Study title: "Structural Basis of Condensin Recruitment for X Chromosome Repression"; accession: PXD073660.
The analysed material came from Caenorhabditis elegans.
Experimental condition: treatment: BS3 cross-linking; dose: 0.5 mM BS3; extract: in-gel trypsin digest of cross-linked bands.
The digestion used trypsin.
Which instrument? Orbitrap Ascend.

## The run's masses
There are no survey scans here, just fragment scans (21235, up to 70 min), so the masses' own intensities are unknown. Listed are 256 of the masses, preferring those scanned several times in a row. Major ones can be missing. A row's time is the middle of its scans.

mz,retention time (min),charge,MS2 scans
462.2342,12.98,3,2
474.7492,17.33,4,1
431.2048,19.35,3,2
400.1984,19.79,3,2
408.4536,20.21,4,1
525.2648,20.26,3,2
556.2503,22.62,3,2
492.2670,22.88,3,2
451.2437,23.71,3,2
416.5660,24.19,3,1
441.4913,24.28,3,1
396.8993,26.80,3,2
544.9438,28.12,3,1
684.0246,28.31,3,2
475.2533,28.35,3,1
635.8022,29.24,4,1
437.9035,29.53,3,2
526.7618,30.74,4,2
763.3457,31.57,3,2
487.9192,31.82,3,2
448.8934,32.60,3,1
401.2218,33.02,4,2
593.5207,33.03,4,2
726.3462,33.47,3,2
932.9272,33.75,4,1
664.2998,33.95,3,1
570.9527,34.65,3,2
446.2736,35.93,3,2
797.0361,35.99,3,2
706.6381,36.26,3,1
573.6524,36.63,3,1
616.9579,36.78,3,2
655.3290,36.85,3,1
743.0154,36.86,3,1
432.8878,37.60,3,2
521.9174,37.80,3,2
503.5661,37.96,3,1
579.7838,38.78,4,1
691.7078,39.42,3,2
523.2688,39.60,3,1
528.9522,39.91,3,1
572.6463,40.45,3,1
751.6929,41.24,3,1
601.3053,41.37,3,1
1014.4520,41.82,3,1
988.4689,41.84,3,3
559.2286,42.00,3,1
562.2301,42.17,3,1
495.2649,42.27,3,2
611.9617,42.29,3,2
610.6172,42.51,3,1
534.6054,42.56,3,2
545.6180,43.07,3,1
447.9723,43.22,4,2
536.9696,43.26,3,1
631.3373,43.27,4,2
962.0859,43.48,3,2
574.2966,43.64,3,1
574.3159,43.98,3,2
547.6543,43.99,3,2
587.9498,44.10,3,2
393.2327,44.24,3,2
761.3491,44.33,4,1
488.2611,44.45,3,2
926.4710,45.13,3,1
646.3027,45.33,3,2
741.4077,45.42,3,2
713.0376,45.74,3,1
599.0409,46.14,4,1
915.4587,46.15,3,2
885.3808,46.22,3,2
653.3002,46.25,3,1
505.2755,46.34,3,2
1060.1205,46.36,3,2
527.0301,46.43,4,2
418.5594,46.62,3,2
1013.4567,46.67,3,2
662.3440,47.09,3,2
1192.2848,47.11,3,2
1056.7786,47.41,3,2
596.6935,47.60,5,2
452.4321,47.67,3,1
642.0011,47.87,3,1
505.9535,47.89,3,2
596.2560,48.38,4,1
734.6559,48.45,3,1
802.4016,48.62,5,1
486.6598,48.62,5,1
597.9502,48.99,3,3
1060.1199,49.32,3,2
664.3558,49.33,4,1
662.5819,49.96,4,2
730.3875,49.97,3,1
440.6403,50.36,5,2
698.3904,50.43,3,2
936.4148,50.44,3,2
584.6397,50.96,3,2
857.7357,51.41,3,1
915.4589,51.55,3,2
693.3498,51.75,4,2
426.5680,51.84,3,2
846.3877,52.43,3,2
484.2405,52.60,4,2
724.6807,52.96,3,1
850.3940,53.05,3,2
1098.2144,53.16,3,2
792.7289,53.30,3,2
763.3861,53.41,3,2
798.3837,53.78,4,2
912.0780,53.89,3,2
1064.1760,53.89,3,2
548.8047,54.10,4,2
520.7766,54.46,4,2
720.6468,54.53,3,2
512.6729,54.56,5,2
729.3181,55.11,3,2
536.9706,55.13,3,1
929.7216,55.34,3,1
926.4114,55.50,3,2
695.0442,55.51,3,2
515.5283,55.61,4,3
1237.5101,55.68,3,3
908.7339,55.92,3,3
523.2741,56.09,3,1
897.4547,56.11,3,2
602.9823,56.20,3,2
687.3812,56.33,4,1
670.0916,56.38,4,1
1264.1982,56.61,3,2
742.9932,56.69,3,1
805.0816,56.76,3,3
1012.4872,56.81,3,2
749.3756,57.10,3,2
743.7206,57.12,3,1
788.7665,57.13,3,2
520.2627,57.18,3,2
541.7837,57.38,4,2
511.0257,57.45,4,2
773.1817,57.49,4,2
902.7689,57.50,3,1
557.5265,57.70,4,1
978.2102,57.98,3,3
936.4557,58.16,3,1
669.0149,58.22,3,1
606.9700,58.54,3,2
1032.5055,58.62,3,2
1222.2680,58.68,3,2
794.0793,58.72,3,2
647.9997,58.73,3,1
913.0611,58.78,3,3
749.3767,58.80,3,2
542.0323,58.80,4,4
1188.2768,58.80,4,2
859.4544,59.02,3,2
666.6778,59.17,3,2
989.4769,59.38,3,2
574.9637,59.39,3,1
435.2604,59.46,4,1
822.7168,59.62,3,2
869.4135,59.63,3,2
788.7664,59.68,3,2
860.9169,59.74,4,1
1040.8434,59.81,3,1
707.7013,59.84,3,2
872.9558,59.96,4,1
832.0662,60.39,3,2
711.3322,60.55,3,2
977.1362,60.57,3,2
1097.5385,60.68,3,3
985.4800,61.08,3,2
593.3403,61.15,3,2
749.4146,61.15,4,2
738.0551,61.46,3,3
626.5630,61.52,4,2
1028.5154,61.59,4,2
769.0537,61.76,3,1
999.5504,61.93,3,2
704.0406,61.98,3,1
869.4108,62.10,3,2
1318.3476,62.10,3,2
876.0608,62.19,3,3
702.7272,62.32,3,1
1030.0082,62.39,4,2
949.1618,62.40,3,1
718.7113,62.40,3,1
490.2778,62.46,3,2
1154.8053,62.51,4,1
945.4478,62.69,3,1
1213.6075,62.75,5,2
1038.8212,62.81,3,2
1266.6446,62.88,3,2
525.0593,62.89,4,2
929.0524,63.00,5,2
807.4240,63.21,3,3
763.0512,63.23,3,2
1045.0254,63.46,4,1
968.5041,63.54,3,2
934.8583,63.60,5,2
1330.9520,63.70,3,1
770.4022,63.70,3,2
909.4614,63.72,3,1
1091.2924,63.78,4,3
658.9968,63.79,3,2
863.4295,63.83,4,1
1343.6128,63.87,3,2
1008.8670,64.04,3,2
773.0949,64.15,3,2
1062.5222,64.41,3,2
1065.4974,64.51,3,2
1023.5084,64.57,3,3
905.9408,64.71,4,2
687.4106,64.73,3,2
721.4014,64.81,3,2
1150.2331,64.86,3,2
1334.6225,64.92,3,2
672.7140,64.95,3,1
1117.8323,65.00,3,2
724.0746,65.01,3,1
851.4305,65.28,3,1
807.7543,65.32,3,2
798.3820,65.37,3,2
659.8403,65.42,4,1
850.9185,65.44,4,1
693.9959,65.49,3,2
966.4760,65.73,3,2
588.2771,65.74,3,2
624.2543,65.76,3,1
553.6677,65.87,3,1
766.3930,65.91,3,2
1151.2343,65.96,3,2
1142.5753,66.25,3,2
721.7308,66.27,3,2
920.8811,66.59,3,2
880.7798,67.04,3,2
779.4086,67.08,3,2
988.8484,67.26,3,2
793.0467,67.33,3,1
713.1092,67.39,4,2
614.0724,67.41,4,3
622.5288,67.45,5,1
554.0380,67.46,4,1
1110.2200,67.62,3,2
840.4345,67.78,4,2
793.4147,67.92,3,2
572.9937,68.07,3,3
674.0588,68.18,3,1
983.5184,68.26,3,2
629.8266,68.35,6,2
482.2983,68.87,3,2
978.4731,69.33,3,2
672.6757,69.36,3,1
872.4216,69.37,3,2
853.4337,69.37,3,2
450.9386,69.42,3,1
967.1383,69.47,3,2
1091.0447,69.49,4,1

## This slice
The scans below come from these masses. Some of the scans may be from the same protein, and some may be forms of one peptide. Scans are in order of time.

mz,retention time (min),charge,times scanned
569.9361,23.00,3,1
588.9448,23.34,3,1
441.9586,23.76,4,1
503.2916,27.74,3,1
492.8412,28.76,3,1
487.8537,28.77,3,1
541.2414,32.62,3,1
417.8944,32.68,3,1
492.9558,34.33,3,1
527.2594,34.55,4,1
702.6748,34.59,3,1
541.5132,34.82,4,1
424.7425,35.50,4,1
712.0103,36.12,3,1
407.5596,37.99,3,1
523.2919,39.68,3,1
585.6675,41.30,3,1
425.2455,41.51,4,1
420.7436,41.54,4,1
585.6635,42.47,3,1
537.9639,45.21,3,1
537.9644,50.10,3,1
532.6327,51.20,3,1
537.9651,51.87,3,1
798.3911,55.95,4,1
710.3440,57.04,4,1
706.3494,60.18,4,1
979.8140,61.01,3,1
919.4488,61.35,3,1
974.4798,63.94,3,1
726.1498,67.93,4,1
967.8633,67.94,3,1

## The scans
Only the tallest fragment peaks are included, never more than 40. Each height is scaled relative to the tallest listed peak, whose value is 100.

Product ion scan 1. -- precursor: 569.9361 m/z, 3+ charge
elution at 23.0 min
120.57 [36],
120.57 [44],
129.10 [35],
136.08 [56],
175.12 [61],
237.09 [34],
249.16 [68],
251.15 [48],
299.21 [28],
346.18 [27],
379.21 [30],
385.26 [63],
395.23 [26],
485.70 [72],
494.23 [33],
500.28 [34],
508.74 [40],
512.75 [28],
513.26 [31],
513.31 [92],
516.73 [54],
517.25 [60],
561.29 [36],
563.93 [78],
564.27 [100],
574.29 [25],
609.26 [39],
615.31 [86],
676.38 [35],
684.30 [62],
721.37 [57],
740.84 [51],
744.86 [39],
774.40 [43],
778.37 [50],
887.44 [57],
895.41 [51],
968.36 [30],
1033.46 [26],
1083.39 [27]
Peptide candidates:
#1 KRQVLDDDEDDGFR (prob. 90%)
Source protein: Condensin complex subunit dpy-26 (dpy-26, G5EGE9)
Interpreted peaks: 564.27 is parent-18^3 isotope, 563.93 is parent-18^3, 175.12 is y1, 609.26 is y5, 494.23 is y4, 968.36 is y8, 379.21 is y3, 1083.39 is y9

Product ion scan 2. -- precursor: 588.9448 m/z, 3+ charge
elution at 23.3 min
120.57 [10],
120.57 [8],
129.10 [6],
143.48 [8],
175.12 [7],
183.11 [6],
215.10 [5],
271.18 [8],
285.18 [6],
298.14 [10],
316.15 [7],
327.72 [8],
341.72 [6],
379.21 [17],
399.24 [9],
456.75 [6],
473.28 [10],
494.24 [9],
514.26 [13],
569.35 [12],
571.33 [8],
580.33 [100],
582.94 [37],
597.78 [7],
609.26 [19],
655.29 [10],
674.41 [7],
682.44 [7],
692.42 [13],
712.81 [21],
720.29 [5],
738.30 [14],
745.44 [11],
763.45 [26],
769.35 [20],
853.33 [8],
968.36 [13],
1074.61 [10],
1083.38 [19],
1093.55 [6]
Peptide candidates:
#1 [+57.0215]-KRQVLDDDEDDGFR (prob. 50%)
#2 K[+57.0215]RQVLDDDEDDGFR (prob. 15%)
#3 other (prob. 35%)
Source protein: Condensin complex subunit dpy-26 (dpy-26, G5EGE9), if the peptide is right
Interpreted peaks for the leading candidate: 582.94 is parent-18^3, 1083.38 is y9, 609.26 is y5, 379.21 is y3, 738.30 is y6, 514.26 is b8^2, 968.36 is y8, 569.35 is b4, 399.24 is b6^2, 494.24 is y4, 853.33 is y7, 175.12 is y1, 682.44 is b5, 285.18 is b4^2, 341.72 is b5^2, 456.75 is b7^2, 720.29 is y6-18

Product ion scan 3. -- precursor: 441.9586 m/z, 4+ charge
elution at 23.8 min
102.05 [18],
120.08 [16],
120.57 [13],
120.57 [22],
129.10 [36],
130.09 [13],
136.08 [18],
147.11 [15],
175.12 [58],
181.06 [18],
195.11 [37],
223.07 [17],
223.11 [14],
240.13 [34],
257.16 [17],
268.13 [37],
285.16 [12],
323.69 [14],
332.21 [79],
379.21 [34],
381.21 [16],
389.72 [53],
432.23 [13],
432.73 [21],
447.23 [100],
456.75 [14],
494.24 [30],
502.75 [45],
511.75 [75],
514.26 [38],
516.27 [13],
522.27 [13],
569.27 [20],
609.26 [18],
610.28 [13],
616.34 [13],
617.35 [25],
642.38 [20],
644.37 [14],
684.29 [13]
Peptide candidates:
#1 KRQVLDD[+57.0215]DEDDGFR (prob. 15%)
#2 KRQVLD[+57.0215]DDEDDGFR (prob. 15%)
#3 other (prob. 70%)
Source protein: Condensin complex subunit dpy-26 (dpy-26, G5EGE9), if the peptide is right
Interpreted peaks for the leading candidate: 175.12 is y1, 514.26 is b8^2, 379.21 is y3, 494.24 is y4, 609.26 is y5, 102.05 is imm(E), 120.08 is imm(F), 456.75 is b7^2

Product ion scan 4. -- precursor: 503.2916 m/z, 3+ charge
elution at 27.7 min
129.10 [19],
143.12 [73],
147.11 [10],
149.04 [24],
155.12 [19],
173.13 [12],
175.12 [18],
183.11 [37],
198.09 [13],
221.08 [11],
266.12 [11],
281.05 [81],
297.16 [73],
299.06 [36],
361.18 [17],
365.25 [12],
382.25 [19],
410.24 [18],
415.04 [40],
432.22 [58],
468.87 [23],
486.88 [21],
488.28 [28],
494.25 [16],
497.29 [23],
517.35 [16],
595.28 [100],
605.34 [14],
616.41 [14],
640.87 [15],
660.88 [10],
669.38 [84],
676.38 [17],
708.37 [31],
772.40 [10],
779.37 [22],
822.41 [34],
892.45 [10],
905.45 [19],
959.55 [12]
Peptide candidates:
#1 [+57.0215]-IGAHIDDIVNKKK (prob. 85%)
#2 other (prob. 15%)
Source protein: Condensin complex subunit dpy-26 (dpy-26, G5EGE9)
Interpreted peaks: 669.38 is y12^2, 143.12 is a1, 497.29 is parent-18^3, 779.37 is b7, 129.10 is y1-18, 517.35 is y4, 640.87 is y11^2, 616.41 is y5, 959.55 is y8, 365.25 is y6^2, 266.12 is int(GAH), 147.11 is y1, 892.45 is b8

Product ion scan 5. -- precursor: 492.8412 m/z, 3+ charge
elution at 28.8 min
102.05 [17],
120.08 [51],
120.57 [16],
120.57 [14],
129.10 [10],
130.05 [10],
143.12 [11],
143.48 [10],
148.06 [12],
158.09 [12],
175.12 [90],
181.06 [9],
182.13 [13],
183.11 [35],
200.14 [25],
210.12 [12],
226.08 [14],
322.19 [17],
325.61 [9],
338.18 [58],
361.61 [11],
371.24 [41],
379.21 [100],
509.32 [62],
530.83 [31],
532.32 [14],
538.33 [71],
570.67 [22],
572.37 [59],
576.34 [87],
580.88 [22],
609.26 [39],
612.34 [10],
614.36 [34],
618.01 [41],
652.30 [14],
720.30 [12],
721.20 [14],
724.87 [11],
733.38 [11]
Peptide candidates:
#1 QVLDDDEDDGFR with an iron(III) ion in place of three protons (+52.911 Da) (unlocalised) (prob. 40%)
#2 other (prob. 60%)
Source protein: Condensin complex subunit dpy-26 (dpy-26, G5EGE9), if the peptide is right
Interpreted peaks: 379.21 is y3, 175.12 is y1, 120.08 is imm(F), 609.26 is y5, 200.14 is a2, 322.19 is y2, 102.05 is imm(E), 721.20 is b6-18, 158.09 is y1-17, 210.12 is b2-18, 720.30 is y6-18

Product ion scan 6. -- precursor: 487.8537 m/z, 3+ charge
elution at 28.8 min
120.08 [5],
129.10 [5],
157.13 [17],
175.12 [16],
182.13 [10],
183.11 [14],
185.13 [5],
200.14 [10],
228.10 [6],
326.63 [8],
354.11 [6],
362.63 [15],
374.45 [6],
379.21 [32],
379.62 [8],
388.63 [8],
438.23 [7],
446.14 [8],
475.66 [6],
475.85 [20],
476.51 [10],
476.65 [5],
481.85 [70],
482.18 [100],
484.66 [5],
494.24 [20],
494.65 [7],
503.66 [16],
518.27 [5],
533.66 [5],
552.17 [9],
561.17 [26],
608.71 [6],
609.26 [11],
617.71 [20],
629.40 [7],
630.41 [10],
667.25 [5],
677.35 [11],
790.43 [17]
Relative to scan 1, the neutral mass is about 246.25 Da lighter. Shared peaks include scan 1's y1, y3, y4 and y5.
Peptide candidates:
#1 QVLDDDEDDGFR plus a calcium ion in place of two protons (+37.947 Da), site not determined (prob. 90%)
Source protein: Condensin complex subunit dpy-26 (dpy-26, G5EGE9)
Interpreted peaks: 482.18 is parent-17^3, 481.85 is parent-18^3, 379.21 is y3, 561.17 is y9^2, 494.24 is y4, 617.71 is y10^2, 503.66 is y8^2, 175.12 is y1, 609.26 is y5, 200.14 is a2, 552.17 is y9-18^2, 446.14 is y7^2, 438.23 is b4-18, 494.65 is y8-18^2, 608.71 is y10-18^2, 374.45 is y9^3, 120.08 is imm(F), 667.25 is y11^2

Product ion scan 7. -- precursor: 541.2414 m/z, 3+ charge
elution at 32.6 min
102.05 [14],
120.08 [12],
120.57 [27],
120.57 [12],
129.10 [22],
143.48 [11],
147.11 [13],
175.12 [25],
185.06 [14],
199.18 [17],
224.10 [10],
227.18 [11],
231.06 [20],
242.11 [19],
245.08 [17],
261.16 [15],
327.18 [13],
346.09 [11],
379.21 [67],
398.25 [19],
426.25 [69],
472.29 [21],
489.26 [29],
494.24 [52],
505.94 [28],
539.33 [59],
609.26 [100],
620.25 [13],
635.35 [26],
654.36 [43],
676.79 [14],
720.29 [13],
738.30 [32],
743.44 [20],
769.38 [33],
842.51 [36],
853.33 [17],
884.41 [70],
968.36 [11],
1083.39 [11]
Compared with scan 1, this peptide measures about 86.08 Da lighter. Recurring here: that scan's y1, y3, y4, y5, y8 and y9.
Peptide candidates:
#1 [+42.0106]-RQVLDDDEDDGFR (prob. 85%)
#2 other (prob. 15%)
Source protein: Condensin complex subunit dpy-26 (dpy-26, G5EGE9)
Interpreted peaks: 609.26 is y5, 884.41 is b7, 426.25 is b3, 379.21 is y3, 539.33 is b4, 494.24 is y4, 654.36 is b5, 769.38 is b6, 738.30 is y6, 175.12 is y1, 231.06 is int(DD), 398.25 is a3, 853.33 is y7, 245.08 is int(DE), 102.05 is imm(E), 720.29 is y6-18, 327.18 is b2, 120.08 is imm(F), 1083.39 is y9, 346.09 is int(DDD), 968.36 is y8

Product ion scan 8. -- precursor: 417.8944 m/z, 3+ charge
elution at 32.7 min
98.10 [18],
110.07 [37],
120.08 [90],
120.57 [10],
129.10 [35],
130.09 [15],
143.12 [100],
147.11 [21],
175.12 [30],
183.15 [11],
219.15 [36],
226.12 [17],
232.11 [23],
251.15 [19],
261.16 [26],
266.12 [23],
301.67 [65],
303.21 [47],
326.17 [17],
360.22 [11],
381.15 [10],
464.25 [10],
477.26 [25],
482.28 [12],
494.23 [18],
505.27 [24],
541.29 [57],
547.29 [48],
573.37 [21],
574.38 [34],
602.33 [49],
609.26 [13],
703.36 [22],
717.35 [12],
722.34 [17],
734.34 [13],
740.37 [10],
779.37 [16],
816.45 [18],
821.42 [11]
Against scan 4, the neutral mass is about 256.19 Da lighter. The peaks in common include scan 4's b7 and y1. Shifted by that mass, divided by the ion's charge: that scan's y4 to 261.16 (y2 here), y5 to 360.22 (y3 here), y8 to 703.36 (y6 here), y12^2 to 541.29 (y10^2 here).
Peptide candidates:
#1 [+57.0215]-IGAHIDDIVNK (prob. 65%)
#2 other (prob. 35%)
Source protein: Condensin complex subunit dpy-26 (dpy-26, G5EGE9), if the peptide is right
Interpreted peaks: 143.12 is a1, 541.29 is y10^2, 110.07 is imm(H), 129.10 is y1-18, 261.16 is y2, 477.26 is y8^2, 266.12 is int(GAH), 703.36 is y6, 147.11 is y1, 816.45 is y7, 779.37 is b7, 130.09 is y1-17, 360.22 is y3

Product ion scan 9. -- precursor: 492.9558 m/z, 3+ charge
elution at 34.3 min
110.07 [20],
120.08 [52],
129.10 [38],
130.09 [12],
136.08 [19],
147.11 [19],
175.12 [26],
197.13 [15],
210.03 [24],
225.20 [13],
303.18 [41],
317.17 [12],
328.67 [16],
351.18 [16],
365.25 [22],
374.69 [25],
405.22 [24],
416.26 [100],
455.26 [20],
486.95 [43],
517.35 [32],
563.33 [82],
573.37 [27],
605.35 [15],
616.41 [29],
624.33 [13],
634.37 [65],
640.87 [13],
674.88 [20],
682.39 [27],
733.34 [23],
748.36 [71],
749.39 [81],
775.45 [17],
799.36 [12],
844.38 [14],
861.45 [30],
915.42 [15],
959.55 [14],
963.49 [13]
Relative to scan 4, the neutral mass is about 31.01 Da lighter. Shared peaks include scan 4's y1, y4, y5, y6^2, y8 and y11^2. Shifted by that mass: scan 4's b7 to 748.36, b8 to 861.45.
Peptide candidates:
#1 [+26.0157]-IGAHIDDIVNKKK (prob. 60%)
#2 other (prob. 40%)
Source protein: Condensin complex subunit dpy-26 (dpy-26, G5EGE9), if the peptide is right
Interpreted peaks: 748.36 is b7, 486.95 is parent-18^3, 129.10 is y1-18, 517.35 is y4, 861.45 is b8, 616.41 is y5, 374.69 is b7^2, 405.22 is b4, 365.25 is y6^2, 110.07 is imm(H), 147.11 is y1, 605.35 is y10^2, 197.13 is b2, 959.55 is y8, 640.87 is y11^2, 317.17 is b6^2, 130.09 is y1-17

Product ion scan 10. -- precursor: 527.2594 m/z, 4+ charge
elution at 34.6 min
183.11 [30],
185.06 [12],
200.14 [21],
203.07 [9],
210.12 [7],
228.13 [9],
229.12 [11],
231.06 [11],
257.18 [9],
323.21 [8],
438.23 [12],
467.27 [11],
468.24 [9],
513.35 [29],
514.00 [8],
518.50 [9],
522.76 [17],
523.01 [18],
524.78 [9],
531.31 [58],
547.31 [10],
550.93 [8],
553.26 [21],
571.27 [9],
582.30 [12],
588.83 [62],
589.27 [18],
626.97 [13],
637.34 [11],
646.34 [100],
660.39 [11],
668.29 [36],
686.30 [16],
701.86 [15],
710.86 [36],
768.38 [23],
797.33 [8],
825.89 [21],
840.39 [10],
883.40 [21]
Against scan 6, the neutral mass is about 644.47 Da heavier. Moved by the same mass, divided by the ion's charge: scan 6's y7^2 to 768.38 (y13^2 here), y8^2 to 825.89 (y14^2 here), y9^2 to 883.40 (y15^2 here), y9^3 to 589.27 (y15^3 here).
Peptide candidates:
#1 QVLDDDEDDGFRSTPLRK (prob. 99%)
Source protein: Condensin complex subunit dpy-26 (dpy-26, G5EGE9)
Interpreted peaks: 646.34 is y11^2, 588.83 is y10^2, 531.31 is y9^2, 710.86 is y12^2, 668.29 is b6-18, 513.35 is y4, 768.38 is y13^2, 883.40 is y15^2, 825.89 is y14^2, 200.14 is a2, 553.26 is b5-18, 523.01 is parent-17^4, 589.27 is y15^3, 522.76 is parent-18^4, 686.30 is b6, 701.86 is y12-18^2, 626.97 is y16^3, 438.23 is b4-18, 231.06 is int(DD), 637.34 is y11-18^2, 229.12 is int(LD), 228.13 is b2, 257.18 is y4^2, 571.27 is b5, 203.07 is int(DD-28), 323.21 is b3-18, 550.93 is y14^3, 797.33 is b14^2, 210.12 is b2-18

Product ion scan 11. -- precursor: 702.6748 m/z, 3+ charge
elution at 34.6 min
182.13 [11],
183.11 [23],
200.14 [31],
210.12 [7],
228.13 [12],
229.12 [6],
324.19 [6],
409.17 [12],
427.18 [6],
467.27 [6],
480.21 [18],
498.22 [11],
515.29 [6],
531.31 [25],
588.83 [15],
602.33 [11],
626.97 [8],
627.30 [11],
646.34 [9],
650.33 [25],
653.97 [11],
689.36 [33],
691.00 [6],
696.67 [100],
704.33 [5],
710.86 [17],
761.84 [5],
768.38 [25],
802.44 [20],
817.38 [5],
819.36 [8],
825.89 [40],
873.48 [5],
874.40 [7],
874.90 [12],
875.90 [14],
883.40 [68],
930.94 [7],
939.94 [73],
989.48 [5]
Same neutral mass as scan 10, in a different charge state and at about the same time. The peaks in common include that scan's y9^2, y10^2, y11^2, y12^2, y13^2, y14^2, y15^2 and y16^3.
Peptide candidates:
#1 QVLDDDEDDGFRSTPLRK (prob. 99%)
Source protein: Condensin complex subunit dpy-26 (dpy-26, G5EGE9)
Interpreted peaks: 696.67 is parent-18^3, 939.94 is y16^2, 883.40 is y15^2, 825.89 is y14^2, 200.14 is a2, 531.31 is y9^2, 768.38 is y13^2, 710.86 is y12^2, 588.83 is y10^2, 874.90 is y15-18^2 isotope, 228.13 is b2, 627.30 is y16^3 isotope, 646.34 is y11^2, 626.97 is y16^3, 874.40 is y15-18^2, 210.12 is b2-18, 930.94 is y16-18^2, 229.12 is int(LD), 324.19 is b3-17, 989.48 is y17^2, 817.38 is y14-17^2

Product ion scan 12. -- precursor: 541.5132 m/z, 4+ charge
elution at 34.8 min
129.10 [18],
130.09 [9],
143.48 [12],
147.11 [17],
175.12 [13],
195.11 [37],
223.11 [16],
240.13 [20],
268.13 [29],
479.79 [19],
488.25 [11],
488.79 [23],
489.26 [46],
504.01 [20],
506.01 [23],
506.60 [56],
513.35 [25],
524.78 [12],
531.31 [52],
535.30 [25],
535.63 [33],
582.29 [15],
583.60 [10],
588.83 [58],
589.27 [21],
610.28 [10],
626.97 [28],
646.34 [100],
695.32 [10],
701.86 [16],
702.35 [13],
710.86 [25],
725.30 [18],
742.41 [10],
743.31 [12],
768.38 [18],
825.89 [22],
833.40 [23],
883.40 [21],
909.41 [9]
Against scan 10, the neutral mass is about 57.02 Da heavier. Recurring here: scan 10's y10^2, y11^2, y12^2, y13^2, y14^2, y15^2, y15^3 and y16^3. Shifted by that mass: that scan's b6 to 743.31.
Peptide candidates:
#1 [+57.0215]-QVLDDDEDDGFRSTPLRK (prob. 65%)
#2 other (prob. 35%)
Source protein: Condensin complex subunit dpy-26 (dpy-26, G5EGE9), if the peptide is right
Interpreted peaks: 646.34 is y11^2, 588.83 is y10^2, 531.31 is y9^2, 268.13 is b2-17, 626.97 is y16^3, 513.35 is y4, 710.86 is y12^2, 825.89 is y14^2, 883.40 is y15^2, 589.27 is y15^3, 725.30 is b6-18, 129.10 is y1-18, 768.38 is y13^2, 147.11 is y1, 701.86 is y12-18^2, 702.35 is y12-17^2, 743.31 is b6, 610.28 is b5-18, 130.09 is y1-17

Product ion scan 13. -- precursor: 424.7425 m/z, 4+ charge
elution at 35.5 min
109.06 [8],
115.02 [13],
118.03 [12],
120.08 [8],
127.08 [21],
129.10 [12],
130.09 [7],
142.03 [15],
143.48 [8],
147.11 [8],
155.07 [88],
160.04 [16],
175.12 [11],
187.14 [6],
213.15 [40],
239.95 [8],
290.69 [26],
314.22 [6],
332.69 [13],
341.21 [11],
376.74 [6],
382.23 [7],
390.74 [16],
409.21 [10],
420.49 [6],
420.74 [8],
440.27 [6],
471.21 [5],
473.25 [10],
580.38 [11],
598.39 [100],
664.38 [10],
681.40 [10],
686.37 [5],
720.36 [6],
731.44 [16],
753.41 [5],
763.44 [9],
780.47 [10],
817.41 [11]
Peptide candidates:
#1 KIRPADVVPETIM[+15.9949]T[-18.0106]K (prob. 15%)
#2 KIRPADVVPET[-18.0106]IM[+15.9949]TK (prob. 15%)
#3 KIRPADVVPE[-18.0106]TIM[+15.9949]TK (prob. 5%)
#4 other (prob. 65%)
Source protein: Condensin complex subunit dpy-26 (dpy-26, G5EGE9), if the peptide is right
Interpreted peaks for the leading candidate: 390.74 is b7^2, 332.69 is b6-17^2, 129.10 is y1-18, 817.41 is y7, 341.21 is b6^2, 681.40 is b6, 780.47 is b7, 409.21 is y7^2, 664.38 is b6-17, 473.25 is y4-17, 763.44 is b7-17, 147.11 is y1, 420.74 is parent-17^4 isotope, 130.09 is y1-17, 382.23 is b7-17^2, 420.49 is parent-17^4, 440.27 is b8^2, 720.36 is y6, 753.41 is y7-64

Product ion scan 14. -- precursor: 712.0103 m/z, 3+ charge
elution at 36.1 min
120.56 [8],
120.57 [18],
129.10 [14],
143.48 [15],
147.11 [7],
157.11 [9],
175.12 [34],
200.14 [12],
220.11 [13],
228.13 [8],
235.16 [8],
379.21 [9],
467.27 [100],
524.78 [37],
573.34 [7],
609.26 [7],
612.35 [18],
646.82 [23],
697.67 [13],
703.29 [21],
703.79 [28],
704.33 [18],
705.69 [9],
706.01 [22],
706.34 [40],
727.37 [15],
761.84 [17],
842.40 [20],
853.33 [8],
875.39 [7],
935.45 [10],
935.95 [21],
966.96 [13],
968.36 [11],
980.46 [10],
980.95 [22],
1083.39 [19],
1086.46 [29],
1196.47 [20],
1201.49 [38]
Peptide candidates:
#1 RQVLDDDEDDGFRSTPLR (prob. 99%)
Source protein: Condensin complex subunit dpy-26 (dpy-26, G5EGE9)
Interpreted peaks: 467.27 is y8^2, 706.34 is parent-17^3, 1201.49 is b10, 524.78 is y9^2, 175.12 is y1, 1086.46 is b9, 703.79 is b12^2 isotope, 646.82 is y11^2, 706.01 is parent-18^3, 980.95 is y17-17^2, 703.29 is b12^2, 842.40 is b7, 612.35 is b5, 704.33 is y12^2, 761.84 is y13^2, 727.37 is b6, 200.14 is int(QV-28), 980.46 is b17^2, 157.11 is y1-18, 228.13 is int(QV), 573.34 is y5, 875.39 is b15^2

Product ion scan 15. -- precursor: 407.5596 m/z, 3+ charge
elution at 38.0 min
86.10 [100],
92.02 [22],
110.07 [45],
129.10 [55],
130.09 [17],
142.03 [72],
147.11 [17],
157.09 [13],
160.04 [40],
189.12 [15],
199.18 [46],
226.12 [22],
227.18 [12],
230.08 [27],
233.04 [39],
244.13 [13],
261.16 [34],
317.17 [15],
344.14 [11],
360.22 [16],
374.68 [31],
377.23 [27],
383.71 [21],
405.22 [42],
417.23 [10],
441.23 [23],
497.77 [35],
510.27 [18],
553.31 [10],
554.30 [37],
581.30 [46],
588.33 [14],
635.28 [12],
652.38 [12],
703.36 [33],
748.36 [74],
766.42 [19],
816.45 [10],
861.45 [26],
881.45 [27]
Peptide candidates:
#1 [+26.0157]-IGAHIDDIVNK (prob. 85%)
#2 other (prob. 15%)
Source protein: Condensin complex subunit dpy-26 (dpy-26, G5EGE9)
Interpreted peaks: 86.10 is imm(L/I), 748.36 is b7, 129.10 is y1-18, 110.07 is imm(H), 405.22 is b4, 261.16 is y2, 703.36 is y6, 374.68 is b7^2, 377.23 is a4, 861.45 is b8, 147.11 is y1, 130.09 is y1-17, 360.22 is y3, 317.17 is b6^2, 588.33 is y5, 244.13 is y2-17, 344.14 is int(IDD), 816.45 is y7

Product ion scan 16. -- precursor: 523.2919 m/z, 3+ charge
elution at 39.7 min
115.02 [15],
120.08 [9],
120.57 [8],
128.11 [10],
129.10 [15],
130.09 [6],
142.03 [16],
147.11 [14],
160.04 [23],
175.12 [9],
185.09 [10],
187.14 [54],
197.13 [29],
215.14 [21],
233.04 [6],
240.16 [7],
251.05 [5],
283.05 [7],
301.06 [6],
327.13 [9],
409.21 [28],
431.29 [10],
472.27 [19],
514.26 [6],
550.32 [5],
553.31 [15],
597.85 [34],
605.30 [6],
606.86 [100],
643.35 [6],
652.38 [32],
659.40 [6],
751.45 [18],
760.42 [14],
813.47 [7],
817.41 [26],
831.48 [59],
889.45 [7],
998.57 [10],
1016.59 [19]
Peptide candidates:
#1 IRPADVVPETIM[+15.9949]T[-18.0106]K (prob. 15%)
#2 IRPADVVPET[-18.0106]IM[+15.9949]TK (prob. 15%)
#3 IRPADVVPE[-18.0106]TIM[+15.9949]TK (prob. 5%)
#4 other (prob. 65%)
Source protein: Condensin complex subunit dpy-26 (dpy-26, G5EGE9), if the peptide is right
Interpreted peaks for the leading candidate: 652.38 is b6, 409.21 is y7^2, 817.41 is y7, 751.45 is b7, 553.31 is b5, 129.10 is y1-18, 147.11 is y1, 175.12 is b3-18^2, 130.09 is y1-17

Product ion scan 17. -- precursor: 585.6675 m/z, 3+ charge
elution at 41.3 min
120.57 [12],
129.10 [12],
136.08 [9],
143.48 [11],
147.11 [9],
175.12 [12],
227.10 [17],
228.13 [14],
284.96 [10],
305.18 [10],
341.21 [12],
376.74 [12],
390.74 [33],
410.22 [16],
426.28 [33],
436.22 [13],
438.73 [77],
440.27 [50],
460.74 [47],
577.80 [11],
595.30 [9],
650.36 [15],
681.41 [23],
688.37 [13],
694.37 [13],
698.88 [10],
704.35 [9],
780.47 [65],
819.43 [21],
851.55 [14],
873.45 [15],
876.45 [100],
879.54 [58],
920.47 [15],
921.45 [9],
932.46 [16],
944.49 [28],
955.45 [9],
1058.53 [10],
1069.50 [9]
Peptide candidates:
#1 KIRPADVVPETIM[+57.0215]TK (prob. 45%)
#2 KIRPADVVPETIMTK[+57.0215] (prob. 20%)
#3 other (prob. 35%)
Source protein: Condensin complex subunit dpy-26 (dpy-26, G5EGE9), if the peptide is right
Interpreted peaks for the leading candidate: 876.45 is y7, 438.73 is y7^2, 780.47 is b7, 879.54 is b8, 440.27 is b8^2, 390.74 is b7^2, 681.41 is b6, 227.10 is int(PE), 650.36 is y5, 851.55 is a8, 436.22 is y3, 129.10 is y1-18, 341.21 is b6^2, 147.11 is y1

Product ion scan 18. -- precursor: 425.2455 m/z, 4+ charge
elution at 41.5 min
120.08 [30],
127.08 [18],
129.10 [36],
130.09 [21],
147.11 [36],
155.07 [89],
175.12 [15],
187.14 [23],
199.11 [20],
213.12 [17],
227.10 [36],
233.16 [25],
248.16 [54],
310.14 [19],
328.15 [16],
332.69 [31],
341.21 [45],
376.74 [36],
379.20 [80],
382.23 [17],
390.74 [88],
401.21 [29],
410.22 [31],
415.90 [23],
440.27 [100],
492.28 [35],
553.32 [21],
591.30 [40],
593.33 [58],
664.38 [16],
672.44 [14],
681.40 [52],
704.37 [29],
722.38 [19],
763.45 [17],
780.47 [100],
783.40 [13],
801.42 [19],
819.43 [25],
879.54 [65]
Peptide candidates:
#1 KIRPADVVPETIMTK (prob. 99%)
Source protein: Condensin complex subunit dpy-26 (dpy-26, G5EGE9)
Interpreted peaks: 780.47 is b7, 440.27 is b8^2, 390.74 is b7^2, 379.20 is y3, 879.54 is b8, 593.33 is y5, 248.16 is y2, 681.40 is b6, 341.21 is b6^2, 227.10 is int(PE), 129.10 is y1-18, 147.11 is y1, 492.28 is y4, 332.69 is b6-17^2, 410.22 is y7^2, 401.21 is y7-18^2, 704.37 is y6-18, 819.43 is y7, 553.32 is b10^2, 130.09 is y1-17, 199.11 is int(PE-28), 722.38 is y6, 310.14 is int(PET-18), 801.42 is y7-18, 763.45 is b7-17, 382.23 is b7-17^2, 328.15 is int(PET), 664.38 is b6-17

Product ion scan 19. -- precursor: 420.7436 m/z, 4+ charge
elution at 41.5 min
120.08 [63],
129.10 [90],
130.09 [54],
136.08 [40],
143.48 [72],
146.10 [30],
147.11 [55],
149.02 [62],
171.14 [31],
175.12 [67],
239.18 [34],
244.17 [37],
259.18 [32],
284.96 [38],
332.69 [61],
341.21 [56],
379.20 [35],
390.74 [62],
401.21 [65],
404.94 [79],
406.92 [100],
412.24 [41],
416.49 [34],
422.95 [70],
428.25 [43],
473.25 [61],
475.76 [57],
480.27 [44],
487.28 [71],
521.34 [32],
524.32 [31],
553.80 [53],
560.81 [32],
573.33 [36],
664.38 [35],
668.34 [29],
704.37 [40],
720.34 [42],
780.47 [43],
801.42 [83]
Relative to scan 18, the neutral mass is about 18.01 Da lighter. Recurring here: scan 18's b6^2, b7, b7^2, y1 and y3. Shifted by that mass, divided by the ion's charge: that scan's y6 to 704.37, y7 to 801.42, y7^2 to 401.21.
Peptide candidates:
#1 KIRPADVVPET[-18.0106]IMTK (prob. 60%)
#2 KIRPADVVPE[-18.0106]TIMTK (prob. 25%)
#3 other (prob. 15%)
Source protein: Condensin complex subunit dpy-26 (dpy-26, G5EGE9)
Interpreted peaks for the leading candidate: 129.10 is y1-18, 801.42 is y7, 401.21 is y7^2, 390.74 is b7^2, 332.69 is b6-17^2, 341.21 is b6^2, 147.11 is y1, 130.09 is y1-17, 480.27 is y13^3, 780.47 is b7, 704.37 is y6, 664.38 is b6-17, 379.20 is y3, 416.49 is parent-17^4

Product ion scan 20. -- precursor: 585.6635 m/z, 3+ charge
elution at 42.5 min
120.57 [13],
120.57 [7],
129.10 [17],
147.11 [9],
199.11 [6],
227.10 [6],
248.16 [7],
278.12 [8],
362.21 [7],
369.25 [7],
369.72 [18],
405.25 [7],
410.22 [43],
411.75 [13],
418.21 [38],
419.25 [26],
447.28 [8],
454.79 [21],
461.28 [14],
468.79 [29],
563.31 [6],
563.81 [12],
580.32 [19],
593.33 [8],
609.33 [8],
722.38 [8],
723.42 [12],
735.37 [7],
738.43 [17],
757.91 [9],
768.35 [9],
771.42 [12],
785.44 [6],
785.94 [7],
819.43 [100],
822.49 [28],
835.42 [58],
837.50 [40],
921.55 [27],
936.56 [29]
Against scan 18, the neutral mass is about 57.02 Da heavier. Shared peaks include scan 18's y1, y2, y5, y6, y7 and y7^2. Shifted by that mass, divided by the ion's charge: scan 18's b6 to 738.43, b6^2 to 369.72, b7 to 837.50, b7^2 to 419.25, b8 to 936.56.
Peptide candidates:
#1 K[+57.0215]IRPADVVPETIMTK (prob. 55%)
#2 [+57.0215]-KIRPADVVPETIMTK (prob. 25%)
#3 KIRPAD[+57.0215]VVPETIMTK (prob. 5%)
#4 other (prob. 15%)
Source protein: Condensin complex subunit dpy-26 (dpy-26, G5EGE9)
Interpreted peaks for the leading candidate: 819.43 is y7, 410.22 is y7^2, 837.50 is b7, 468.79 is b8^2, 936.56 is b8, 419.25 is b7^2, 369.72 is b6^2, 738.43 is b6, 129.10 is y1-18, 147.11 is y1, 722.38 is y6, 593.33 is y5, 785.94 is y14^2 isotope, 248.16 is y2, 199.11 is int(PE-28), 227.10 is int(PE), 785.44 is y14^2

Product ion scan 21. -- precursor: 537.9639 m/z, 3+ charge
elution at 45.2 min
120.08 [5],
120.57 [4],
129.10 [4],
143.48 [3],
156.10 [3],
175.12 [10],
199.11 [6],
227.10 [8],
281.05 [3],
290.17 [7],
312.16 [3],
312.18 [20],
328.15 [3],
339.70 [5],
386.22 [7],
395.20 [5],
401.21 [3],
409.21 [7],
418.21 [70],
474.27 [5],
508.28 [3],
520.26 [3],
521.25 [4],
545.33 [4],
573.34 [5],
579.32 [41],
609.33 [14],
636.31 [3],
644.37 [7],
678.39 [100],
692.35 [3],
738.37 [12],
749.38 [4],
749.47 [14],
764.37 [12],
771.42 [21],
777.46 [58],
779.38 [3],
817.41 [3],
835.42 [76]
Peptide candidates:
#1 [+26.0157]-IRPADVVPETIM[+15.9949]TK (prob. 75%)
#2 other (prob. 25%)
Source protein: Condensin complex subunit dpy-26 (dpy-26, G5EGE9), if the peptide is right
Interpreted peaks: 678.39 is b6, 835.42 is y7, 418.21 is y7^2, 777.46 is b7, 579.32 is b5, 771.42 is y7-64, 749.47 is a7, 609.33 is y5, 738.37 is y6, 227.10 is int(PE), 409.21 is y7-18^2, 290.17 is b5^2, 386.22 is y7-64^2, 199.11 is int(PE-28), 339.70 is b6^2, 395.20 is y3, 129.10 is y1-18, 545.33 is y5-64, 817.41 is y7-18, 508.28 is y4, 328.15 is int(PET)

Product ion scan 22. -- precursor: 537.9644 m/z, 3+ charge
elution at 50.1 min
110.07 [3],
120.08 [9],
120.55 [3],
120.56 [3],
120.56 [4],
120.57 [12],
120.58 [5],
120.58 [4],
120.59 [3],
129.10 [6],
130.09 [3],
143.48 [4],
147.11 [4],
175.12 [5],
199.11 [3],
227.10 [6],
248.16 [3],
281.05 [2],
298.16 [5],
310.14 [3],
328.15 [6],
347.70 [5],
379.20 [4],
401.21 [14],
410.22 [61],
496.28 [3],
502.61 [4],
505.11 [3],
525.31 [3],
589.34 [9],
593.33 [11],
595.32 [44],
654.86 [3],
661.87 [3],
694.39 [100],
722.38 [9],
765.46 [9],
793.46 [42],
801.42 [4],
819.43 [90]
Against scan 18, this peptide measures about 86.08 Da lighter. The peaks in common include that scan's y1, y2, y3, y5, y6, y7 and y7^2. Moved by the same mass, divided by the ion's charge: scan 18's b6 to 595.32 (b5 here), b6^2 to 298.16 (b5^2 here), b7 to 694.39 (b6 here), b7^2 to 347.70 (b6^2 here), b8 to 793.46 (b7 here).
Peptide candidates:
#1 [+42.0106]-IRPADVVPETIMTK (prob. 75%)
#2 other (prob. 25%)
Source protein: Condensin complex subunit dpy-26 (dpy-26, G5EGE9), if the peptide is right
Interpreted peaks: 694.39 is b6, 819.43 is y7, 410.22 is y7^2, 595.32 is b5, 793.46 is b7, 401.21 is y7-18^2, 593.33 is y5, 765.46 is a7, 722.38 is y6, 129.10 is y1-18, 328.15 is int(PET), 227.10 is int(PE), 347.70 is b6^2, 298.16 is b5^2, 379.20 is y3, 801.42 is y7-18, 147.11 is y1, 248.16 is y2, 199.11 is int(PE-28), 130.09 is y1-17, 310.14 is int(PET-18)

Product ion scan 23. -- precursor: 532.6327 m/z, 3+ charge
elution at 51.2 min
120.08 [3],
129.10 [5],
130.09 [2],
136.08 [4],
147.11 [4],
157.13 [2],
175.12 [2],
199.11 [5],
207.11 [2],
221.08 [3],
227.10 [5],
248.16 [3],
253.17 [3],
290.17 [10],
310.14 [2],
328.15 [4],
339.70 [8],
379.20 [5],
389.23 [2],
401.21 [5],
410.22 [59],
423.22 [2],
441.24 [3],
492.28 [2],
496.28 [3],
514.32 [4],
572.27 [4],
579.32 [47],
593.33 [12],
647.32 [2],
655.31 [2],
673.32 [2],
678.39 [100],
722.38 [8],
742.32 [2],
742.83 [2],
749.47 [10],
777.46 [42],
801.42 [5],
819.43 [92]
Relative to scan 18, this peptide measures about 102.08 Da lighter. Shared peaks include that scan's y1, y2, y3, y4, y5, y6, y7 and y7^2. Shifted by that mass, divided by the ion's charge: scan 18's b6 to 579.32 (b5 here), b6^2 to 290.17 (b5^2 here), b7 to 678.39 (b6 here), b7^2 to 339.70 (b6^2 here), b8 to 777.46 (b7 here).
Peptide candidates:
#1 [+26.0157]-IRPADVVPETIMTK (prob. 55%)
#2 other (prob. 45%)
Source protein: Condensin complex subunit dpy-26 (dpy-26, G5EGE9), if the peptide is right
Interpreted peaks: 678.39 is b6, 819.43 is y7, 410.22 is y7^2, 579.32 is b5, 777.46 is b7, 593.33 is y5, 290.17 is b5^2, 749.47 is a7, 722.38 is y6, 339.70 is b6^2, 227.10 is int(PE), 379.20 is y3, 129.10 is y1-18, 199.11 is int(PE-28), 401.21 is y7-18^2, 801.42 is y7-18, 328.15 is int(PET), 147.11 is y1, 572.27 is int(PETIM), 441.24 is int(PETI), 248.16 is y2, 310.14 is int(PET-18), 492.28 is y4, 130.09 is y1-17, 389.23 is b7^2, 673.32 is int(PETIMT)

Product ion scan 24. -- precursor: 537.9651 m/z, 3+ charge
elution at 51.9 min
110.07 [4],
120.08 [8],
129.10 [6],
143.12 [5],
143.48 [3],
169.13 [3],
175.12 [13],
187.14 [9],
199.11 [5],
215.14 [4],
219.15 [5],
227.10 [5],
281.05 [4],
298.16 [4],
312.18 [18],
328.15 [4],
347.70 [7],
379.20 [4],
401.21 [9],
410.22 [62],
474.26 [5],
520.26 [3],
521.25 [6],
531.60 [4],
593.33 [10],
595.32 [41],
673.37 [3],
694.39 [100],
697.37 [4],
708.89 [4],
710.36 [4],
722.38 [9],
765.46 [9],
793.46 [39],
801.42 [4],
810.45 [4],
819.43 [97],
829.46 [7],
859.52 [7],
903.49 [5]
Peptide candidates:
#1 [+42.0106]-IRPADVVPETIMTK (prob. 30%)
#2 other (prob. 70%)
Source protein: Condensin complex subunit dpy-26 (dpy-26, G5EGE9), if the peptide is right
Interpreted peaks: 694.39 is b6, 819.43 is y7, 410.22 is y7^2, 595.32 is b5, 793.46 is b7, 593.33 is y5, 765.46 is a7, 187.14 is int(TI-28), 401.21 is y7-18^2, 722.38 is y6, 347.70 is b6^2, 129.10 is y1-18, 199.11 is int(PE-28), 227.10 is int(PE), 379.20 is y3, 298.16 is b5^2, 328.15 is int(PET), 801.42 is y7-18, 215.14 is int(TI)

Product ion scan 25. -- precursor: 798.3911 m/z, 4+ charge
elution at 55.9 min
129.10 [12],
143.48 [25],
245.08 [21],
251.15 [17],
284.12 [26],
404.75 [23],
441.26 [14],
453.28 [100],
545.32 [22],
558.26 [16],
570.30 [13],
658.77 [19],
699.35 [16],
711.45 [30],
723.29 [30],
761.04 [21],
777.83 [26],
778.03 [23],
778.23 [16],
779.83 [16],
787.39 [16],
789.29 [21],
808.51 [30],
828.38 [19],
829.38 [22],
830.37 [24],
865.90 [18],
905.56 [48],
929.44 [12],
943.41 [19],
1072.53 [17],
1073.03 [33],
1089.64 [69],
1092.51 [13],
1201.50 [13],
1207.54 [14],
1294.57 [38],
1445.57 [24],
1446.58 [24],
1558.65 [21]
Peptide candidates: none found

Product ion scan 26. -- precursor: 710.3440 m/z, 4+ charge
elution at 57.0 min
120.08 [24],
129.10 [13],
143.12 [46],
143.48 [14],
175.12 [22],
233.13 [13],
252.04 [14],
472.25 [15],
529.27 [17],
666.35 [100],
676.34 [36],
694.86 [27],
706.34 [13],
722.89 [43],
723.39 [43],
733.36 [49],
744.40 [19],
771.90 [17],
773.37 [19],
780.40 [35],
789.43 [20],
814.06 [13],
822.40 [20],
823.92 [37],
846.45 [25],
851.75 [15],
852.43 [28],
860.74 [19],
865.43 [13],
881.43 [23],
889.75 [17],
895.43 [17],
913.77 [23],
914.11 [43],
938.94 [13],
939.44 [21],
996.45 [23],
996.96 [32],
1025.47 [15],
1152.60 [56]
Peptide candidates: no peptide assigned

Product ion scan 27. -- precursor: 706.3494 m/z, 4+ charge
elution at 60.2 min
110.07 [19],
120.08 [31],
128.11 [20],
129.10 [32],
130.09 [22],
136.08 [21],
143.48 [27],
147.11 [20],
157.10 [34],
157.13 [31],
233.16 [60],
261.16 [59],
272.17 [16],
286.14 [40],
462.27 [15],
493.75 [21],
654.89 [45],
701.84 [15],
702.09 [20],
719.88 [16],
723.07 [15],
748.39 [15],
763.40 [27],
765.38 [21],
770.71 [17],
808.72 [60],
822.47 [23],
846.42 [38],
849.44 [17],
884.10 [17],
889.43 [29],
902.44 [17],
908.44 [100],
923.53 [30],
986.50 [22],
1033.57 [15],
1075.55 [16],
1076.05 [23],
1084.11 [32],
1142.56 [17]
Peptide candidates:
#1 VGELNC[+57.0215]FEYK[+57.0215]SPLEIHTIEDMIK (prob. 50%)
#2 VGELNC[+57.0215]FE[+57.0215]YKSPLEIHTIEDMIK (prob. 20%)
#3 other (prob. 30%)
Source protein: Condensin complex subunit dpy-26 (dpy-26, G5EGE9), if the peptide is right
Interpreted peaks for the leading candidate: 908.44 is y22^3, 808.72 is y19^3, 286.14 is b3, 846.42 is y20^3, 157.10 is b2, 129.10 is a2, 120.08 is imm(F), 889.43 is y21^3, 763.40 is y13^2, 1076.05 is y17^2 isotope, 986.50 is y8, 130.09 is y1-17, 136.08 is imm(Y), 493.75 is y8^2, 147.11 is y1, 702.09 is parent-17^4, 110.07 is imm(H), 849.44 is y7, 770.71 is y18^3, 719.88 is y12^2, 1075.55 is y17^2, 701.84 is parent-18^4, 748.39 is y6

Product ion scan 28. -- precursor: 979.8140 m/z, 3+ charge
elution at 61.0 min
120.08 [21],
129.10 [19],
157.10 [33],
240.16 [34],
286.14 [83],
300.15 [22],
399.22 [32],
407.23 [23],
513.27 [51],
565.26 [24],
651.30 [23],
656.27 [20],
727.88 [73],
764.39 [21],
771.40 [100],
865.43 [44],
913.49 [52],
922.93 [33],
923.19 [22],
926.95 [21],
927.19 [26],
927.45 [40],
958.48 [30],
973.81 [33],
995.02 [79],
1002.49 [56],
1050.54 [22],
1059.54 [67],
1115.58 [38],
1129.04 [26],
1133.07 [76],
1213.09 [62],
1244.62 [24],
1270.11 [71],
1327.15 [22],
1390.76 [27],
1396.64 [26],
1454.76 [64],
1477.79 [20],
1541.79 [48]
Peptide candidates:
#1 KVGELNC[+57.0215]FEYK[+27.9949]SPLEIHTIEDM[+15.9949]IK (prob. 35%)
#2 other (prob. 65%)
Source protein: Condensin complex subunit dpy-26 (dpy-26, G5EGE9), if the peptide is right
Interpreted peaks: 771.40 is y13^2, 286.14 is int(VGE), 727.88 is y12^2, 1454.76 is y12, 1002.49 is y8, 1541.79 is y13, 865.43 is y7, 1115.58 is y9, 973.81 is parent-18^3, 399.22 is int(VGEL), 958.48 is parent-64^3, 1390.76 is y12-64, 1396.64 is b11, 1244.62 is y10, 407.23 is y3, 651.30 is y5, 300.15 is int(GEL), 120.08 is imm(F), 764.39 is y6, 1477.79 is y13-64, 129.10 is y1-18

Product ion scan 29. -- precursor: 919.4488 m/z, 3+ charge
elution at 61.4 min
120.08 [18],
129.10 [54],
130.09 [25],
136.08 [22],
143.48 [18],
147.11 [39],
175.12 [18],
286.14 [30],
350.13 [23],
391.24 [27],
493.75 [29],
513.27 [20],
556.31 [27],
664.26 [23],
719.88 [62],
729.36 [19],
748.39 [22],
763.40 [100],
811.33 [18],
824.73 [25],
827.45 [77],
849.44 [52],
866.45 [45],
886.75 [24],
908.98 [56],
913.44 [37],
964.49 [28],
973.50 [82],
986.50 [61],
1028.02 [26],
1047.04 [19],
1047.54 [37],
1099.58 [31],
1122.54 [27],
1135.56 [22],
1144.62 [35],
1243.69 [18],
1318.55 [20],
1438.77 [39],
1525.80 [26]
Peptide candidates:
#1 VGELNC[+47.9847]FEYKSPLEIHTIEDMIK (prob. 90%)
Source protein: Condensin complex subunit dpy-26 (dpy-26, G5EGE9)
Interpreted peaks: 763.40 is y13^2, 973.50 is y16^2, 827.45 is y14^2, 719.88 is y12^2, 986.50 is y8, 908.98 is y15^2, 129.10 is a2, 849.44 is y7, 147.11 is y1, 1438.77 is y12, 913.44 is parent-18^3, 1047.54 is y17^2 isotope, 1099.58 is y9, 286.14 is b3, 493.75 is y8^2, 964.49 is y16-18^2, 1122.54 is y18^2, 391.24 is y3, 1525.80 is y13, 130.09 is y1-17, 664.26 is b6, 136.08 is imm(Y), 748.39 is y6, 1318.55 is b11, 513.27 is b5, 1047.04 is y17^2, 120.08 is imm(F), 811.33 is b7

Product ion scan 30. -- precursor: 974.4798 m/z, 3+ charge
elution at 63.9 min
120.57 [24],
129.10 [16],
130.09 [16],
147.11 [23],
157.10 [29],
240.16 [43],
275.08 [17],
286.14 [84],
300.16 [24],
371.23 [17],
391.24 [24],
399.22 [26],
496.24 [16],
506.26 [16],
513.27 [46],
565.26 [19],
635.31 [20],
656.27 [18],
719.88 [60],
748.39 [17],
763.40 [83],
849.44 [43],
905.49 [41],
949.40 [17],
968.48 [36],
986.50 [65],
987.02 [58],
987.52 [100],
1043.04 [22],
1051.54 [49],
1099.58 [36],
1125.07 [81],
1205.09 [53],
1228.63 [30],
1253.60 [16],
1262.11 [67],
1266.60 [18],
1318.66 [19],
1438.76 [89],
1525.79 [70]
Against scan 29, the neutral mass is about 165.09 Da heavier. The peaks in common include scan 29's y6, y7, y8, y9, y12, y12^2, y13 and y13^2.
Peptide candidates:
#1 [+27.9949]-KVGELNC[+57.0215]FEYKSPLEIHTIEDMIK (prob. 50%)
#2 KVGELNC[+57.0215]FEYK[+27.9949]SPLEIHTIEDMIK (prob. 30%)
#3 K[+27.9949]VGELNC[+57.0215]FEYKSPLEIHTIEDMIK (prob. 5%)
#4 other (prob. 15%)
Source protein: Condensin complex subunit dpy-26 (dpy-26, G5EGE9)
Interpreted peaks for the leading candidate: 1438.76 is y12, 286.14 is int(VGE), 763.40 is y13^2, 1525.79 is y13, 986.50 is y8, 719.88 is y12^2, 849.44 is y7, 968.48 is b16^2, 1099.58 is y9, 1228.63 is y10, 157.10 is b1, 399.22 is int(VGEL), 391.24 is y3, 300.16 is int(GEL), 147.11 is y1, 635.31 is y5, 275.08 is int(NC[+57.0215]), 748.39 is y6, 506.26 is y4, 129.10 is a1, 130.09 is y1-17

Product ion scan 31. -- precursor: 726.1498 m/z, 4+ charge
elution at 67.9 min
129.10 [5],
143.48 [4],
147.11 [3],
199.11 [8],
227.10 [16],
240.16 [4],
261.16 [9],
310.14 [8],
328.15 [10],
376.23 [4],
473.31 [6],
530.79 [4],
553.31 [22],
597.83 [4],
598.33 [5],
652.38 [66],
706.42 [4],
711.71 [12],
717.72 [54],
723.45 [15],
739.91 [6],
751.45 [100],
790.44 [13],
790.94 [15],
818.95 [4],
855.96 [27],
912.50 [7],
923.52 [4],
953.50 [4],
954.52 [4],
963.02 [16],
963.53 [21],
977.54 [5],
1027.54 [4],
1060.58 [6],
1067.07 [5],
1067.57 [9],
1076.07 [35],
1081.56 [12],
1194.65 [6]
Peptide candidates:
#1 IRPADVVPETIMTK[+27.9949]IGAHIDDIVNKK (prob. 25%)
#2 IRPADVVPETIMTKIGAHIDDIVNK[+27.9949]K (prob. 5%)
#3 other (prob. 70%)
Source protein: Condensin complex subunit dpy-26 (dpy-26, G5EGE9), if the peptide is right
Interpreted peaks for the leading candidate: 751.45 is b7, 652.38 is b6, 717.72 is y19^3, 1076.07 is y19^2, 855.96 is y15^2, 553.31 is b5, 963.53 is y17^2 isotope, 227.10 is int(PE), 963.02 is y17^2, 723.45 is a7, 790.94 is b14^2 isotope, 790.44 is b14^2, 328.15 is int(PET), 1067.57 is y19-17^2, 199.11 is int(PE-28), 310.14 is int(PET-18), 912.50 is y16^2, 739.91 is y13^2, 1060.58 is b10-18, 1067.07 is y19-18^2, 129.10 is y1-18, 977.54 is b9, 376.23 is b7^2, 1027.54 is y18^2, 954.52 is y17-17^2, 530.79 is b10-18^2, 147.11 is y1

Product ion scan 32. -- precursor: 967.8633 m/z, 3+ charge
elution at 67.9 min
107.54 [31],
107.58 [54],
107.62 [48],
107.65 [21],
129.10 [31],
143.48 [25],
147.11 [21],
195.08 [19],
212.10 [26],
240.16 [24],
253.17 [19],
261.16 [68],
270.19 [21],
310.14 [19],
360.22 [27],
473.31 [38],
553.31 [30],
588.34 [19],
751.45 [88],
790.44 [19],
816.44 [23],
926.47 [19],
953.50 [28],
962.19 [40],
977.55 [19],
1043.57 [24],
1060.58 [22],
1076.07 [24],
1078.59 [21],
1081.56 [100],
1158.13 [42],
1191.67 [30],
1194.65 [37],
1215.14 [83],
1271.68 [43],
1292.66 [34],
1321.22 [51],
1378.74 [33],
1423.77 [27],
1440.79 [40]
Peptide candidates:
#1 K[+27.9949]IRPADVVPETIMTKIGAHIDDIVNK (prob. 15%)
#2 KIRPADVVPET[+27.9949]IMTKIGAHIDDIVNK (prob. 10%)
#3 other (prob. 75%)
Source protein: Condensin complex subunit dpy-26 (dpy-26, G5EGE9), if the peptide is right
Interpreted peaks for the leading candidate: 1081.56 is y10, 1215.14 is b22^2, 261.16 is y2, 1321.22 is b24^2, 1271.68 is b23^2, 962.19 is parent-17^3, 473.31 is y4, 1194.65 is y11, 129.10 is a1, 953.50 is y8, 360.22 is y3, 1043.57 is b19^2, 816.44 is y7, 270.19 is int(IR), 147.11 is y1, 588.34 is y5, 253.17 is b4-18^2, 790.44 is b14^2

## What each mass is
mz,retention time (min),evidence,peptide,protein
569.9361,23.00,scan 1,KRQVLDDDEDDGFR,dpy-26
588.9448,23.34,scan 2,[+57.0215]-KRQVLDDDEDDGFR (only a guess),"dpy-26, if the peptide is right"
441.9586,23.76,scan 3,KRQVLDD[+57.0215]DEDDGFR (only a guess),"dpy-26, if the peptide is right"
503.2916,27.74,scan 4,[+57.0215]-IGAHIDDIVNKKK,dpy-26
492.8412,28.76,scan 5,QVLDDDEDDGFR with an iron(III) ion in place of three protons (+52.911 Da); the site is not settled (only a guess),"dpy-26, if the peptide is right"
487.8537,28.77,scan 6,"QVLDDDEDDGFR and a calcium ion in place of two protons (+37.947 Da), position not fixed by the fragments",dpy-26
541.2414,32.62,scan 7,[+42.0106]-RQVLDDDEDDGFR,dpy-26
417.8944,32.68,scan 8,[+57.0215]-IGAHIDDIVNK (uncertain),"dpy-26, if the peptide is right"
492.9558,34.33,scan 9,[+26.0157]-IGAHIDDIVNKKK (uncertain),"dpy-26, if the peptide is right"
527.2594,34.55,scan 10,QVLDDDEDDGFRSTPLRK,dpy-26
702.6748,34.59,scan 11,QVLDDDEDDGFRSTPLRK,dpy-26
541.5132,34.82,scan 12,[+57.0215]-QVLDDDEDDGFRSTPLRK (uncertain),"dpy-26, if the peptide is right"
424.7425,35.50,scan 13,KIRPADVVPETIM[+15.9949]T[-18.0106]K (only a guess),"dpy-26, if the peptide is right"
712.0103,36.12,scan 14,RQVLDDDEDDGFRSTPLR,dpy-26
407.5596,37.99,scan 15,[+26.0157]-IGAHIDDIVNK,dpy-26
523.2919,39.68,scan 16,IRPADVVPETIM[+15.9949]T[-18.0106]K (only a guess),"dpy-26, if the peptide is right"
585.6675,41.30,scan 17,KIRPADVVPETIM[+57.0215]TK (only a guess),"dpy-26, if the peptide is right"
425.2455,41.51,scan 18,KIRPADVVPETIMTK,dpy-26
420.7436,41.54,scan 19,KIRPADVVPET[-18.0106]IMTK (site uncertain),dpy-26
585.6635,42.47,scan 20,K[+57.0215]IRPADVVPETIMTK (site uncertain),dpy-26
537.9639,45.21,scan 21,[+26.0157]-IRPADVVPETIM[+15.9949]TK (uncertain),"dpy-26, if the peptide is right"
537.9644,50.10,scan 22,[+42.0106]-IRPADVVPETIMTK (uncertain),"dpy-26, if the peptide is right"
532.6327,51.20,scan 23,[+26.0157]-IRPADVVPETIMTK (uncertain),"dpy-26, if the peptide is right"
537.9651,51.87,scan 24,[+42.0106]-IRPADVVPETIMTK (only a guess),"dpy-26, if the peptide is right"
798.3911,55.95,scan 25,unassigned,-
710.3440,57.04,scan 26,unassigned,-
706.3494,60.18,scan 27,VGELNC[+57.0215]FEYK[+57.0215]SPLEIHTIEDMIK (uncertain),"dpy-26, if the peptide is right"
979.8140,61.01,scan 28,KVGELNC[+57.0215]FEYK[+27.9949]SPLEIHTIEDM[+15.9949]IK (only a guess),"dpy-26, if the peptide is right"
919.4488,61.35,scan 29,VGELNC[+47.9847]FEYKSPLEIHTIEDMIK,dpy-26
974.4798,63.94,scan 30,[+27.9949]-KVGELNC[+57.0215]FEYKSPLEIHTIEDMIK (site uncertain),dpy-26
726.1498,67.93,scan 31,IRPADVVPETIMTK[+27.9949]IGAHIDDIVNKK (only a guess),"dpy-26, if the peptide is right"
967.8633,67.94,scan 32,K[+27.9949]IRPADVVPETIMTKIGAHIDDIVNK (only a guess),"dpy-26, if the peptide is right"

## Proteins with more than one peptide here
- Scans 1, 4, 6, 7, 10, 11, 14, 15, 18, 19, 20, 29 and 30: 10 peptides of Condensin complex subunit dpy-26 (dpy-26, G5EGE9). These scans cover residues 14-33 and 39-89 of its 1263 residues. Scans 2, 3, 5, 8, 9, 12, 13, 16, 17, 21, 22, 23, 24, 27, 28, 31 and 32 may belong here too.